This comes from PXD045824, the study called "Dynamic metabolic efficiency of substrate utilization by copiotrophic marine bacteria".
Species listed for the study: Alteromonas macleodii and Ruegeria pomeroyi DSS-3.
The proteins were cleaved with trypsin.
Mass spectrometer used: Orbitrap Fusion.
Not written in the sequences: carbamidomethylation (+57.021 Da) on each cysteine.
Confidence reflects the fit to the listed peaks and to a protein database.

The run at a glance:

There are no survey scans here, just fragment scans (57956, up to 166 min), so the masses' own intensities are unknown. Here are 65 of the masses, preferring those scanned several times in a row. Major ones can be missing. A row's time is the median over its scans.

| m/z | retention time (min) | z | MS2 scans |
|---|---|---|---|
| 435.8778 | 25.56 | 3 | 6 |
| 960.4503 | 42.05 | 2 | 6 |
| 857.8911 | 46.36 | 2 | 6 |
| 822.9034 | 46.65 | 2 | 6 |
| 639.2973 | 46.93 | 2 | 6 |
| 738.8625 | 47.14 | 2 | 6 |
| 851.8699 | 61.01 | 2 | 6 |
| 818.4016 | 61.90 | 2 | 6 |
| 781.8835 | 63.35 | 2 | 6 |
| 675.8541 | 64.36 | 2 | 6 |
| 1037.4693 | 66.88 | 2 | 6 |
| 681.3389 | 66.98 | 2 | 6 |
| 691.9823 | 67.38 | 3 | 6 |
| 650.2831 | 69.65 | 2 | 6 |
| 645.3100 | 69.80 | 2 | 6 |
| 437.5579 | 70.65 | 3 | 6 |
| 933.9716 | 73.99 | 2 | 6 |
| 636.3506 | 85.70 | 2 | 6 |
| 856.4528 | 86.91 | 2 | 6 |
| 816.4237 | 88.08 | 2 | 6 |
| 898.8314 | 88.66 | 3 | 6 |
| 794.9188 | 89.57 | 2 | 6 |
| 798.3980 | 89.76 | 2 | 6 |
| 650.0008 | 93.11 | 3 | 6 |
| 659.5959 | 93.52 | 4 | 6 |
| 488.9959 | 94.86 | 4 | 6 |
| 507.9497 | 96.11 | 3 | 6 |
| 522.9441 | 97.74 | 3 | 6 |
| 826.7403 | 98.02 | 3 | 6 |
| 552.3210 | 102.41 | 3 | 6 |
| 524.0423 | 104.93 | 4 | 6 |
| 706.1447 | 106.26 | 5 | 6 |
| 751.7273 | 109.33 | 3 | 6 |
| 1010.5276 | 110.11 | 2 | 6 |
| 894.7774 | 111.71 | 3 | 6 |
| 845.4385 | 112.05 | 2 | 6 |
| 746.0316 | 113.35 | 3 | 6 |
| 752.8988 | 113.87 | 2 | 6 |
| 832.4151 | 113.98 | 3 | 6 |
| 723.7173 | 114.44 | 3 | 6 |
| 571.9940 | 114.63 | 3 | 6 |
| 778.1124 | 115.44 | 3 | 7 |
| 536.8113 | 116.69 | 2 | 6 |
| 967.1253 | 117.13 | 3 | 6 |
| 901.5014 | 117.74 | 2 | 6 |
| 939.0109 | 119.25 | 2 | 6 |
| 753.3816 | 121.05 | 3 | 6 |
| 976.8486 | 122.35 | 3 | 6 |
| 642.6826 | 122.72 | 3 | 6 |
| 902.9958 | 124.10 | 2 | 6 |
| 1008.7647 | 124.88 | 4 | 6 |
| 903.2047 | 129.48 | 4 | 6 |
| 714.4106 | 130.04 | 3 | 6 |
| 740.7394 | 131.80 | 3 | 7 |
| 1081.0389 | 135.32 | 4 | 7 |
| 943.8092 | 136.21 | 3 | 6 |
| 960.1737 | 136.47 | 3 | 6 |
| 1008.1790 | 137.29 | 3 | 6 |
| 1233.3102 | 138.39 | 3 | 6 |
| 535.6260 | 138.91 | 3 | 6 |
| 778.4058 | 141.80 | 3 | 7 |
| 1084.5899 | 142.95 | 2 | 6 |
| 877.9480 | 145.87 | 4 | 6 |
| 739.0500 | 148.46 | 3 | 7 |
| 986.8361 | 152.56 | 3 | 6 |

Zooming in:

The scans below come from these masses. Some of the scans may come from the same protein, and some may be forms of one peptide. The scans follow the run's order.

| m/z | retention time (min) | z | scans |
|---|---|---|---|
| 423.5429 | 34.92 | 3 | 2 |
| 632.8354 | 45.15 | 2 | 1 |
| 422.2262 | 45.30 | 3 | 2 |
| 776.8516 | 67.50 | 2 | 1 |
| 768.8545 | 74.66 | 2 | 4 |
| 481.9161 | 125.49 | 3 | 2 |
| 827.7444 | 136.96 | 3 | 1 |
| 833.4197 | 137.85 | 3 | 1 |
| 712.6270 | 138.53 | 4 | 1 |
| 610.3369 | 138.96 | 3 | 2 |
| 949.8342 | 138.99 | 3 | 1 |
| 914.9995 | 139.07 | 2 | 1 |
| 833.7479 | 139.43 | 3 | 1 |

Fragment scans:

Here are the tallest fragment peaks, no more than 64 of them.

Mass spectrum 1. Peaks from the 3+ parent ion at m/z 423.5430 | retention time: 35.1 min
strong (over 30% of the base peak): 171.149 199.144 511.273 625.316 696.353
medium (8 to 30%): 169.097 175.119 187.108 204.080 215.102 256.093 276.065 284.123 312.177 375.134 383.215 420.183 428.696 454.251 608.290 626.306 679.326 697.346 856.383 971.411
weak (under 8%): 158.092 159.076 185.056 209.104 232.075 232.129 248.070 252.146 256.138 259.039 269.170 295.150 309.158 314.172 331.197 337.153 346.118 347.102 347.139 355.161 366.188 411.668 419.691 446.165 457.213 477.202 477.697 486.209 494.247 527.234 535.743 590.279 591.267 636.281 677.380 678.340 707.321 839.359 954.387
Interpreted peaks: 175.119 [y1 +R] | 312.177 [y2 +H] | 383.215 [y3 +A] | 454.251 [y4 +A] | 511.273 [y5 +G] | 256.138 [y5++] | 625.316 [y6 +N] | 696.353 [y7 +A] | 856.383 [y8 +C] | 428.696 [y8++] | 971.411 [y9 +D] | 486.209 [y9++] | 535.743 [y10++ +V] | 199.144 [b2 +VV] | 158.092 [y1-NH3] | 295.150 [y2-NH3] | 366.188 [y3-NH3] | 494.247 [y5-NH3] | 608.290 [y6-NH3] | 679.326 [y7-NH3] | 839.359 [y8-NH3] | 420.183 [y8-NH3++] | 954.387 [y9-NH3] | 477.202 [y9-H2O++] | 477.697 [y9-NH3++] | 527.234 [y10-NH3++] | 171.149 [a2] | 187.108 [internal VD-CO] | 204.080 [internal CA-CO] | 209.104 [internal AH] | 215.102 [internal VD] | 232.075 [internal CA] | 248.070 [internal DC-CO] | 276.065 [internal DC] | 314.172 [internal VVD] | 346.118 [internal CAN] | 347.102 [internal DCA] | 375.134 [internal VDC]
Proposed peptide: VVVDCANGAAHR - very high, 99%

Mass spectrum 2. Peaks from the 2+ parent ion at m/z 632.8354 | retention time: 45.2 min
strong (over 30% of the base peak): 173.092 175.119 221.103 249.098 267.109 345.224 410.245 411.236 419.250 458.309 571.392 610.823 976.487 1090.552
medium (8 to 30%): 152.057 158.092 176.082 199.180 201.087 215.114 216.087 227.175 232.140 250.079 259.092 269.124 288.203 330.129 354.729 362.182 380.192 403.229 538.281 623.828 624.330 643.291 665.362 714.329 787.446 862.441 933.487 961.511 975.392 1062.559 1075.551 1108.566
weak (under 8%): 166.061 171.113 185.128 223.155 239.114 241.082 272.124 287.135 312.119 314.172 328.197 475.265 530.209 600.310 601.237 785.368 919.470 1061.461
Interpreted peaks: 175.119 [y1 +R] | 403.229 [y3 +VE] | 665.362 [y5 +YV] | 411.236 [y6++ +R] | 173.092 [b2 +TA] | 600.310 [b6] | 862.441 [b8 +YV] | 961.511 [b9 +V] | 1090.552 [b10 +E] | 158.092 [y1-NH3] | 287.135 [y2-NH3] | 919.470 [y7-NH3] | 976.487 [y8-NH3] | 1075.551 [y9-NH3] | 538.281 [y9-NH3++] | 1062.559 [a10] | 623.828 [parent-H2O++] | 272.124 [internal VGD] | 624.330 [parent-H2O++ iso1]
Proposed peptide: TAVGDRYVVER - very high, 99%

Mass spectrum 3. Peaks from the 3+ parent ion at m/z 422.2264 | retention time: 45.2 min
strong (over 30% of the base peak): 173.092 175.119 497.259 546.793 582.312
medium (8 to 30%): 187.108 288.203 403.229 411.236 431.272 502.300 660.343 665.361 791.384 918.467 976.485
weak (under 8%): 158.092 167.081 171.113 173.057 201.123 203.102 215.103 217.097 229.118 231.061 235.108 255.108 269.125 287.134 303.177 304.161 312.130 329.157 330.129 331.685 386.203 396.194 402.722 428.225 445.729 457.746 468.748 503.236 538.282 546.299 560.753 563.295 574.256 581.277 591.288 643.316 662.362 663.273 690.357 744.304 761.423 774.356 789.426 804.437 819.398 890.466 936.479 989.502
The same neutral mass as scan 2, at another charge and at about the same time. Recurring here: that scan's b2, y1, y3, y5 and y6++.
Interpreted peaks: 175.119 [y1 +R] | 304.161 [y2 +E] | 403.229 [y3 +V] | 502.300 [y4 +V] | 665.361 [y5 +Y] | 411.236 [y6++ +R] | 468.748 [y7++ +D] | 497.259 [y8++ +G] | 546.793 [y9++ +V] | 582.312 [y10++ +A] | 173.092 [b2 +TA] | 158.092 [y1-NH3] | 287.134 [y2-NH3] | 386.203 [y3-NH3] | 804.437 [y6-NH3] | 402.722 [y6-NH3++] | 976.485 [y8-NH3] | 538.282 [y9-NH3++] | 171.113 [internal AV] | 173.057 [internal GD] | 201.123 [internal VE-CO] | 229.118 [internal VE] | 329.157 [internal GDR] | 428.225 [internal VGDR]
Proposed peptide: TAVGDRYVVER - very high, 99%
Probably mixed in: FDDVMNDQRK, charge 3, m/z 423.20; its peaks: 431.272 [y3] | 546.299 [y4] | 660.343 [y5] | 791.384 [y6]

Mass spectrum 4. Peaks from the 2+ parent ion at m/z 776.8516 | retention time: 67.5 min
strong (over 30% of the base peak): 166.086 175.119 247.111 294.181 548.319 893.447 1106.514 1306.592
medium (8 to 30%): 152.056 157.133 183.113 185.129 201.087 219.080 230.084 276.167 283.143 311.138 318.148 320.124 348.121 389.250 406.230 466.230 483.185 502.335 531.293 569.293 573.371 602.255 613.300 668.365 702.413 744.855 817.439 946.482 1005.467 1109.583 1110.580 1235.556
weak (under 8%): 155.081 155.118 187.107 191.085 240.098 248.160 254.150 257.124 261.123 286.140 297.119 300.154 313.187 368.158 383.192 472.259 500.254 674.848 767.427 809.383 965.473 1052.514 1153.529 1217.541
Interpreted peaks: 175.119 [y1 +R] | 276.167 [y2 +T] | 389.250 [y3 +L] | 502.335 [y4 +L] | 573.371 [y5 +A] | 702.413 [y6 +E] | 817.439 [y7 +D] | 946.482 [y8 +E] | 1106.514 [y9 +C] | 1235.556 [y10 +E] | 1306.592 [y11 +A] | 247.111 [b2 +VM(ox)] | 318.148 [b3 +A] | 1217.541 [y10-H2O] | 183.113 [b2-CH4SO] | 254.150 [b3-CH4SO] | 383.192 [b4-CH4SO] | 744.855 [parent-CH4SO++] | 348.121 [internal M(ox)AE]
Proposed peptide: VM(ox)AECEDEALLTR - very high, 99%
Probably mixed in: AIQQGADVVVYSATK, charge 2, m/z 775.41; its peaks: 185.129 [b2] | 248.160 [y2] | 313.187 [b3] | 406.230 [y4] | 569.293 [y5] | 668.365 [y6] | 767.427 [y7] | 1109.583 [y11]

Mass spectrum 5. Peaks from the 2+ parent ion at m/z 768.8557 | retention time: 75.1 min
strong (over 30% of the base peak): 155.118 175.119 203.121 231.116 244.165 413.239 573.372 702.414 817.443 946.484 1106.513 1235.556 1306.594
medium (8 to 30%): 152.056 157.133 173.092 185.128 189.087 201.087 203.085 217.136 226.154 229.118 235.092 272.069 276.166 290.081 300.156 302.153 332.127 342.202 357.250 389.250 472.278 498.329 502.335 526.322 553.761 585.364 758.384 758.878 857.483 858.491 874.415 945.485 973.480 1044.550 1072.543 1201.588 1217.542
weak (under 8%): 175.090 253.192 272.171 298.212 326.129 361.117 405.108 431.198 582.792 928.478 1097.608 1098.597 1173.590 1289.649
Compared with scan 4, this peptide measures about 15.99 Da lighter. Recurring here: scan 4's y4, y5, y6, y7, y8, y9, y10 and y11. Moved by the same mass: scan 4's b2 to 231.116, b3 to 302.153.
Interpreted peaks: 175.119 [y1 +R] | 276.166 [y2 +T] | 389.250 [y3 +L] | 502.335 [y4 +L] | 573.372 [y5 +A] | 702.414 [y6 +E] | 817.443 [y7 +D] | 946.484 [y8 +E] | 1106.513 [y9 +C] | 553.761 [y9++] | 1235.556 [y10 +E] | 1306.594 [y11 +A] | 231.116 [b2 +VM] | 302.153 [b3 +A] | 431.198 [b4 +E] | 928.478 [y8-H2O] | 1217.542 [y10-H2O] | 203.121 [a2] | 157.133 [internal AL-CO] | 173.092 [internal AE-CO] | 175.090 [internal MA-CO] | 185.128 [internal AL] | 201.087 [internal AE] | 203.085 [internal MA] | 272.069 [internal EC-H2O] | 290.081 [internal EC] | 298.212 [internal ALL] | 332.127 [internal MAE] | 361.117 [internal AEC] | 405.108 [internal CED]
Proposed peptide: VMAECEDEALLTR - very high, 99%

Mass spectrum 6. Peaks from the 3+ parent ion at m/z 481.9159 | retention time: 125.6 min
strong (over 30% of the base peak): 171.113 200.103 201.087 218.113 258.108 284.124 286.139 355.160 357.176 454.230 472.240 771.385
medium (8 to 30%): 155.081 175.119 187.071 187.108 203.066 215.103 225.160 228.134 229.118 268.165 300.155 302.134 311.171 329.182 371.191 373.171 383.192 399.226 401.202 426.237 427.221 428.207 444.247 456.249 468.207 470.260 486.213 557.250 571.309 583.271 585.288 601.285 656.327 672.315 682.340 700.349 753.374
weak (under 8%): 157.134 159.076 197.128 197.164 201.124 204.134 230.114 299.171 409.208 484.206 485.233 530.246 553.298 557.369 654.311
Interpreted peaks: 218.113 [y2 +QA] | 171.113 [b2 +AV] | 286.139 [b3 +D] | 373.171 [b4 +S] | 472.240 [b5 +V] | 571.309 [b6 +V] | 700.349 [b7 +E] | 771.385 [b8 +A] | 200.103 [y2-H2O] | 201.087 [y2-NH3] | 299.171 [y3-H2O] | 300.155 [y3-NH3] | 371.191 [y4-NH3] | 485.233 [y5-H2O] | 486.213 [y5-NH3] | 557.250 [y6-NH3] | 656.327 [y7-NH3] | 355.160 [b4-H2O] | 454.230 [b5-H2O] | 553.298 [b6-H2O] | 682.340 [b7-H2O] | 753.374 [b8-H2O] | 444.247 [a5] | 159.076 [internal AD-CO] | 187.071 [internal AD] | 187.108 [internal SV] | 201.124 [internal VE-CO] | 203.066 [internal DS] | 215.103 [internal VD] | 228.134 [internal VQ] | 229.118 [internal VE] | 258.108 [internal ADA] | 284.124 [internal VDS-H2O] | 302.134 [internal VDS] | 357.176 [internal AVAD] | 399.226 [internal VVEA] | 401.202 [internal VDSV]
Proposed peptide: AVDSVVEAVADAVQA - very high, 99%

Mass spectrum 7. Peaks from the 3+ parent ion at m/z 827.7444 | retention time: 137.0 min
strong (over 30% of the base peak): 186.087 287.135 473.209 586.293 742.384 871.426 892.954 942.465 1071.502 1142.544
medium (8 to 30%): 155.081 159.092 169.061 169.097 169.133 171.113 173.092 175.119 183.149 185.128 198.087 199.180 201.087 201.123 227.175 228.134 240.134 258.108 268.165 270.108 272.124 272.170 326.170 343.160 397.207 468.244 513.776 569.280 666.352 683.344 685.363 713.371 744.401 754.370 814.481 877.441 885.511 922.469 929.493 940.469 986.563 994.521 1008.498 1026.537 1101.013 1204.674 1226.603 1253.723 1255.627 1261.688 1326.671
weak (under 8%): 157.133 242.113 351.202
Interpreted peaks: 175.119 [y1 +R] | 473.209 [y5] | 586.293 [y6 +L] | 685.363 [y7 +V] | 742.384 [y8 +G] | 871.426 [y9 +E] | 942.465 [y10 +A] | 1071.502 [y11 +E] | 1142.544 [y12 +A] | 1255.627 [y13 +I] | 1326.671 [y14 +A] | 186.087 [b2 +GQ] | 287.135 [b3 +T] | 754.370 [b8] | 940.469 [b10 +SV] | 1226.603 [b13 +QSA] | 169.061 [b2-NH3] | 270.108 [b3-NH3] | 922.469 [b10-H2O] | 157.133 [internal AI-CO] | 173.092 [internal AE-CO] | 185.128 [internal AI] | 201.087 [internal AE] | 228.134 [internal VQ] | 258.108 [internal DAA] | 272.124 [internal AEA] | 326.170 [internal PLD] | 397.207 [internal PLDA] | 468.244 [internal PLDAA]
Proposed peptide: GQTPLDAASVQSAIAEAEGVLN(-nh3)GSGR - moderate, 70%

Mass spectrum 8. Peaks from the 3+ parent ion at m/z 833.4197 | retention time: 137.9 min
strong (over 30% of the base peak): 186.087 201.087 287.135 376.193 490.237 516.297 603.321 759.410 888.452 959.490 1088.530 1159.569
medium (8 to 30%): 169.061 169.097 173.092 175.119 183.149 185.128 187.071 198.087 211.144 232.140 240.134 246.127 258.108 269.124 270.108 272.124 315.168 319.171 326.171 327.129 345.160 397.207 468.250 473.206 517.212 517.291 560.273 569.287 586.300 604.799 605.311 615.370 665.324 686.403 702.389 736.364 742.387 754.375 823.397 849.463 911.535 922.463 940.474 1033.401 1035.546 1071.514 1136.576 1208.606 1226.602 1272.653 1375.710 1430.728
Interpreted peaks: 175.119 [y1 +R] | 232.140 [y2 +G] | 319.171 [y3 +S] | 376.193 [y4 +G] | 490.237 [y5 +N] | 603.321 [y6 +L] | 702.389 [y7 +V] | 759.410 [y8 +G] | 888.452 [y9 +E] | 959.490 [y10 +A] | 1088.530 [y11 +E] | 1159.569 [y12 +A] | 1272.653 [y13 +I] | 1430.728 [y15 +SA] | 186.087 [b2 +GQ] | 287.135 [b3 +T] | 754.375 [b8] | 940.474 [b10 +SV] | 1226.602 [b13 +QSA] | 473.206 [y5-NH3] | 742.387 [y8-NH3] | 1071.514 [y11-NH3] | 169.061 [b2-NH3] | 269.124 [b3-H2O] | 270.108 [b3-NH3] | 665.324 [b7-H2O] | 736.364 [b8-H2O] | 823.397 [b9-H2O] | 922.463 [b10-H2O] | 173.092 [internal AE-CO] | 183.149 [internal PL-CO] | 185.128 [internal AI] | 187.071 [internal DA] | 201.087 [internal AE] | 211.144 [internal PL] | 258.108 [internal DAA] | 272.124 [internal AEA] | 315.168 [internal SVQ] | 326.171 [internal PLD] | 397.207 [internal PLDA]
Proposed peptide: GQTPLDAASVQSAIAEAEGVLNGSGR - very high, 99%

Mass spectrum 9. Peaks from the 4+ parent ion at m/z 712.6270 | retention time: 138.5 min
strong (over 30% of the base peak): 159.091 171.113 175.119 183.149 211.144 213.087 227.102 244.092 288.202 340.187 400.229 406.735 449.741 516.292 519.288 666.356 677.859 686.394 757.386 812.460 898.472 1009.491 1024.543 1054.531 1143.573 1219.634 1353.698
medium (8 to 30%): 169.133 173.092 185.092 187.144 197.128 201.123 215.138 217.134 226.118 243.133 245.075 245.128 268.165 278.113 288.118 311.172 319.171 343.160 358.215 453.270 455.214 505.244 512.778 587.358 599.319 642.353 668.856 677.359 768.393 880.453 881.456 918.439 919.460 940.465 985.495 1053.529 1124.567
Interpreted peaks: 175.119 [y1 +R] | 516.292 [y4 +NIN] | 686.394 [y6 +GL] | 898.472 [y8 +PD] | 449.741 [y8++] | 985.495 [y9 +S] | 1143.573 [y11 +GT] | 1353.698 [y13 +PI] | 677.359 [y13++] | 173.092 [b2 +TA] | 880.453 [y8-H2O] | 881.456 [y8-NH3] | 244.092 [internal GAD] | 268.165 [internal PIG] | 340.187 [internal PEI] | 343.160 [internal GADV] | 453.270 [internal PEIL] | 768.393 [internal PEILWE] | 159.091 [immonium W] | 677.859 [y13++ iso1]
Proposed peptide: TAPEILWELGADVVPIGTSPDGLNINR - high, 90%

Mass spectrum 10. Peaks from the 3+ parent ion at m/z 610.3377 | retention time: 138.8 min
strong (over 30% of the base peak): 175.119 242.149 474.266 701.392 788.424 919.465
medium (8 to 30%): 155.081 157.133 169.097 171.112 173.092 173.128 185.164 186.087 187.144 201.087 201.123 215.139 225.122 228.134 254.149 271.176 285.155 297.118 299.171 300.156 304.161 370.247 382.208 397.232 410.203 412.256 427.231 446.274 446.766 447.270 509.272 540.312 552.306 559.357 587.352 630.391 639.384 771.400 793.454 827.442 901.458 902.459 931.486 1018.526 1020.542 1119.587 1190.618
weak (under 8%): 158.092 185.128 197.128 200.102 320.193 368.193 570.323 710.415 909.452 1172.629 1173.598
Interpreted peaks: 175.119 [y1 +R] | 304.161 [y2 +E] | 474.266 [y4 +GL] | 587.352 [y5 +L] | 701.392 [y6 +N] | 788.424 [y7 +S] | 919.465 [y8 +M] | 1018.526 [y9 +V] | 1119.587 [y10 +T] | 1190.618 [y11 +A] | 242.149 [b2 +LQ] | 299.171 [b3 +G] | 427.231 [b5 +GA] | 540.312 [b6 +L] | 639.384 [b7 +V] | 710.415 [b8 +A] | 158.092 [y1-NH3] | 570.323 [y5-NH3] | 771.400 [y7-NH3] | 901.458 [y8-H2O] | 1173.598 [y11-NH3] | 225.122 [b2-NH3] | 410.203 [b5-NH3] | 793.454 [b9-H2O] | 271.176 [a3] | 155.081 [internal AT-H2O] | 157.133 [internal AL-CO] | 171.112 [internal VA] | 173.092 [internal AT] | 173.128 [internal TV-CO] | 185.128 [internal AL] | 186.087 [internal QG] | 201.123 [internal TV] | 228.134 [internal NL] | 285.155 [internal NLG] | 300.156 [internal GLE]
Proposed peptide: LQGGALVATVMSNLGLER - very high, 99%

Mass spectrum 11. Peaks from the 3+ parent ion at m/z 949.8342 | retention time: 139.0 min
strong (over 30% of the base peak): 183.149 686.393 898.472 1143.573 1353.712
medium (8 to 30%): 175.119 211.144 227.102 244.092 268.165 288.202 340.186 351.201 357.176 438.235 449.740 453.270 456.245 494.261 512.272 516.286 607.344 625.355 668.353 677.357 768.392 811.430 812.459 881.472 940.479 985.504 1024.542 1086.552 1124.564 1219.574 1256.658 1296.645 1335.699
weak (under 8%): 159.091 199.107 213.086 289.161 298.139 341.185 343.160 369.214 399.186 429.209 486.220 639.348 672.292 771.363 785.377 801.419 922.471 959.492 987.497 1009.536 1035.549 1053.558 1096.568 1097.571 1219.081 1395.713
Same neutral mass as scan 9, in a different charge state and at about the same time. The peaks in common include scan 9's y4, y6, y8, y8++, y9, y11, y13 and y13++.
Interpreted peaks: 175.119 [y1 +R] | 289.161 [y2 +N] | 516.286 [y4 +NI] | 686.393 [y6 +GL] | 801.419 [y7 +D] | 898.472 [y8 +P] | 449.740 [y8++] | 985.504 [y9 +S] | 1086.552 [y10 +T] | 1143.573 [y11 +G] | 1256.658 [y12 +I] | 1353.712 [y13 +P] | 677.357 [y13++] | 399.186 [b4] | 512.272 [b5 +I] | 625.355 [b6 +L] | 811.430 [b7 +W] | 940.479 [b8 +E] | 1053.558 [b9 +L] | 1296.645 [b12 +GAD] | 1395.713 [b13 +V] | 1335.699 [y13-H2O] | 668.353 [y13-H2O++] | 494.261 [b5-H2O] | 607.344 [b6-H2O] | 922.471 [b8-H2O] | 1035.549 [b9-H2O] | 183.149 [internal PI-CO] | 199.107 [internal PE-CO] | 211.144 [internal PI] | 213.086 [internal PD] | 227.102 [internal PE] | 244.092 [internal GAD] | 268.165 [internal PIG] | 298.139 [internal APE] | 340.186 [internal PEI] | 343.160 [internal GADV] | 357.176 [internal LGAD] | 369.214 [internal PIGT] | 429.209 [internal LWE] | 453.270 [internal PEIL] | 456.245 [internal PIGTS] | 639.348 [internal PEILW] | 768.392 [internal PEILWE] | 159.091 [immonium W]
Proposed peptide: TAPEILWELGADVVPIGTSPDGLNINR - very high, 99%

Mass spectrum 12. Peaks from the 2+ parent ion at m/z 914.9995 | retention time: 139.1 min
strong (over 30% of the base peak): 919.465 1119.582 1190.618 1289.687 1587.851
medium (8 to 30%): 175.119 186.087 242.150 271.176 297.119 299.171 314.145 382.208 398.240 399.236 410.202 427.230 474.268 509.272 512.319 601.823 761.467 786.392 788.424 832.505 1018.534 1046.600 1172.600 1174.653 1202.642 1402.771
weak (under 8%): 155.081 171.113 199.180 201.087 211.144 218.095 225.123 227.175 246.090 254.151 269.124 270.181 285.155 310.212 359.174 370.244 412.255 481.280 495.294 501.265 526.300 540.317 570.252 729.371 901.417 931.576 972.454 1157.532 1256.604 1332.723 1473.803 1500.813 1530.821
Same neutral mass as scan 10, in a different charge state and at about the same time. Recurring here: that scan's b6, y1, y4, y7, y8, y9, y10 and y11.
Interpreted peaks: 175.119 [y1 +R] | 474.268 [y4 +GLE] | 788.424 [y7 +SNL] | 919.465 [y8 +M] | 1018.534 [y9 +V] | 1119.582 [y10 +T] | 1190.618 [y11 +A] | 1289.687 [y12 +V] | 1402.771 [y13 +L] | 1473.803 [y14 +A] | 1530.821 [y15 +G] | 1587.851 [y16 +G] | 242.150 [b2 +LQ] | 299.171 [b3 +G] | 427.230 [b5 +GA] | 540.317 [b6 +L] | 399.236 [y3-H2O] | 1172.600 [y11-H2O] | 225.123 [b2-NH3] | 410.202 [b5-NH3] | 271.176 [a3] | 512.319 [a6] | 171.113 [internal VA] | 186.087 [internal QG] | 285.155 [internal NLG] | 314.145 [internal QGGA] | 398.240 [internal NLGL]
Proposed peptide: LQGGALVATVMSNLGLER - very high, 99%
Probably mixed in: LLSPGYEEAALTPAGTGADVAFLAALAR, charge 3, m/z 915.82; its peaks: 227.175 [b2] | 761.467 [y7] | 832.505 [y8] | 931.576 [y9] | 1046.600 [y10] | 1174.653 [y12] | 1332.723 [y14] | 1500.813 [y16]

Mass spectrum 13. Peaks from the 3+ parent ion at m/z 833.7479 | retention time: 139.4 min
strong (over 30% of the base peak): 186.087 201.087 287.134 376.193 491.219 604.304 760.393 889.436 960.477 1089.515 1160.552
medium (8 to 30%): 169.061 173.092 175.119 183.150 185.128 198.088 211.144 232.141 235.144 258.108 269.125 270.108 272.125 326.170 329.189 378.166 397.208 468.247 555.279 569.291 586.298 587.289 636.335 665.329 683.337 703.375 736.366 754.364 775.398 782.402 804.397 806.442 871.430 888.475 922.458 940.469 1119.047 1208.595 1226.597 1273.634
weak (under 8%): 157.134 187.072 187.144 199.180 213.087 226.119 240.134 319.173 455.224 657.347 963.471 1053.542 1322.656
Compared with scan 8, this peptide measures about 0.98 Da heavier. The peaks in common include that scan's b3, b8, b10, b13, y1, y2, y3 and y4. Shifted by that mass: that scan's y5 to 491.219, y6 to 604.304, y7 to 703.375, y8 to 760.393, y9 to 889.436.
Interpreted peaks: 175.119 [y1 +R] | 232.141 [y2 +G] | 319.173 [y3 +S] | 376.193 [y4 +G] | 491.219 [y5 +N(deam)] | 604.304 [y6 +L] | 703.375 [y7 +V] | 760.393 [y8 +G] | 889.436 [y9 +E] | 960.477 [y10 +A] | 1089.515 [y11 +E] | 1160.552 [y12 +A] | 1273.634 [y13 +I] | 186.087 [b2 +GQ] | 287.134 [b3 +T] | 683.337 [b7] | 754.364 [b8 +A] | 940.469 [b10 +SV] | 1226.597 [b13 +QSA] | 586.298 [y6-H2O] | 871.430 [y9-H2O] | 169.061 [b2-NH3] | 269.125 [b3-H2O] | 270.108 [b3-NH3] | 665.329 [b7-H2O] | 736.366 [b8-H2O] | 922.458 [b10-H2O] | 1208.595 [b13-H2O] | 1322.656 [b14-NH3] | 157.134 [internal AI-CO] | 173.092 [internal AE-CO] | 183.150 [internal PL-CO] | 185.128 [internal AI] | 187.072 [internal DA] | 201.087 [internal AE] | 211.144 [internal PL] | 258.108 [internal DAA] | 272.125 [internal AEA] | 326.170 [internal PLD] | 397.208 [internal PLDA] | 468.247 [internal PLDAA] | 555.279 [internal PLDAAS]
Proposed peptide: GQTPLDAASVQSAIAEAEGVLN(deam)GSGR - very high, 99%

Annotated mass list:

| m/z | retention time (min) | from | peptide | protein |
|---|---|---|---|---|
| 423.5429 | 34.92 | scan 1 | VVVDCANGAAHR | glmM |
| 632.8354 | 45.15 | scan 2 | TAVGDRYVVER | glmM |
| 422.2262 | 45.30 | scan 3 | TAVGDRYVVER | glmM |
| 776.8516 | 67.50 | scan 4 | VM(ox)AECEDEALLTR | glmM |
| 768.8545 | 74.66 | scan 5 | VMAECEDEALLTR | glmM |
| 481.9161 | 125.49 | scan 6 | AVDSVVEAVADAVQA | glmM |
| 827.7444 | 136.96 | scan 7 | GQTPLDAASVQSAIAEAEGVLN(-nh3)GSGR (uncertain) | glmM, if the peptide is right |
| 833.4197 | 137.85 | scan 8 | GQTPLDAASVQSAIAEAEGVLNGSGR | glmM |
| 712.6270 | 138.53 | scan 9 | TAPEILWELGADVVPIGTSPDGLNINR | glmM |
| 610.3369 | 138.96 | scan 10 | LQGGALVATVMSNLGLER | glmM |
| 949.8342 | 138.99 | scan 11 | TAPEILWELGADVVPIGTSPDGLNINR | glmM |
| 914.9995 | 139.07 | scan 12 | LQGGALVATVMSNLGLER | glmM |
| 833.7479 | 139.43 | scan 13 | GQTPLDAASVQSAIAEAEGVLN(deam)GSGR | glmM |

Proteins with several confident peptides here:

- Scans 1, 2, 3, 4, 5, 6, 8, 9, 10, 11, 12 and 13: 7 peptides of Phosphoglucosamine mutase (glmM, Q5LTP9). These scans cover residues 177-215, 276-293, 305-315, 382-407 and 421-448 of its 448 residues. Scan 7 may belong here too.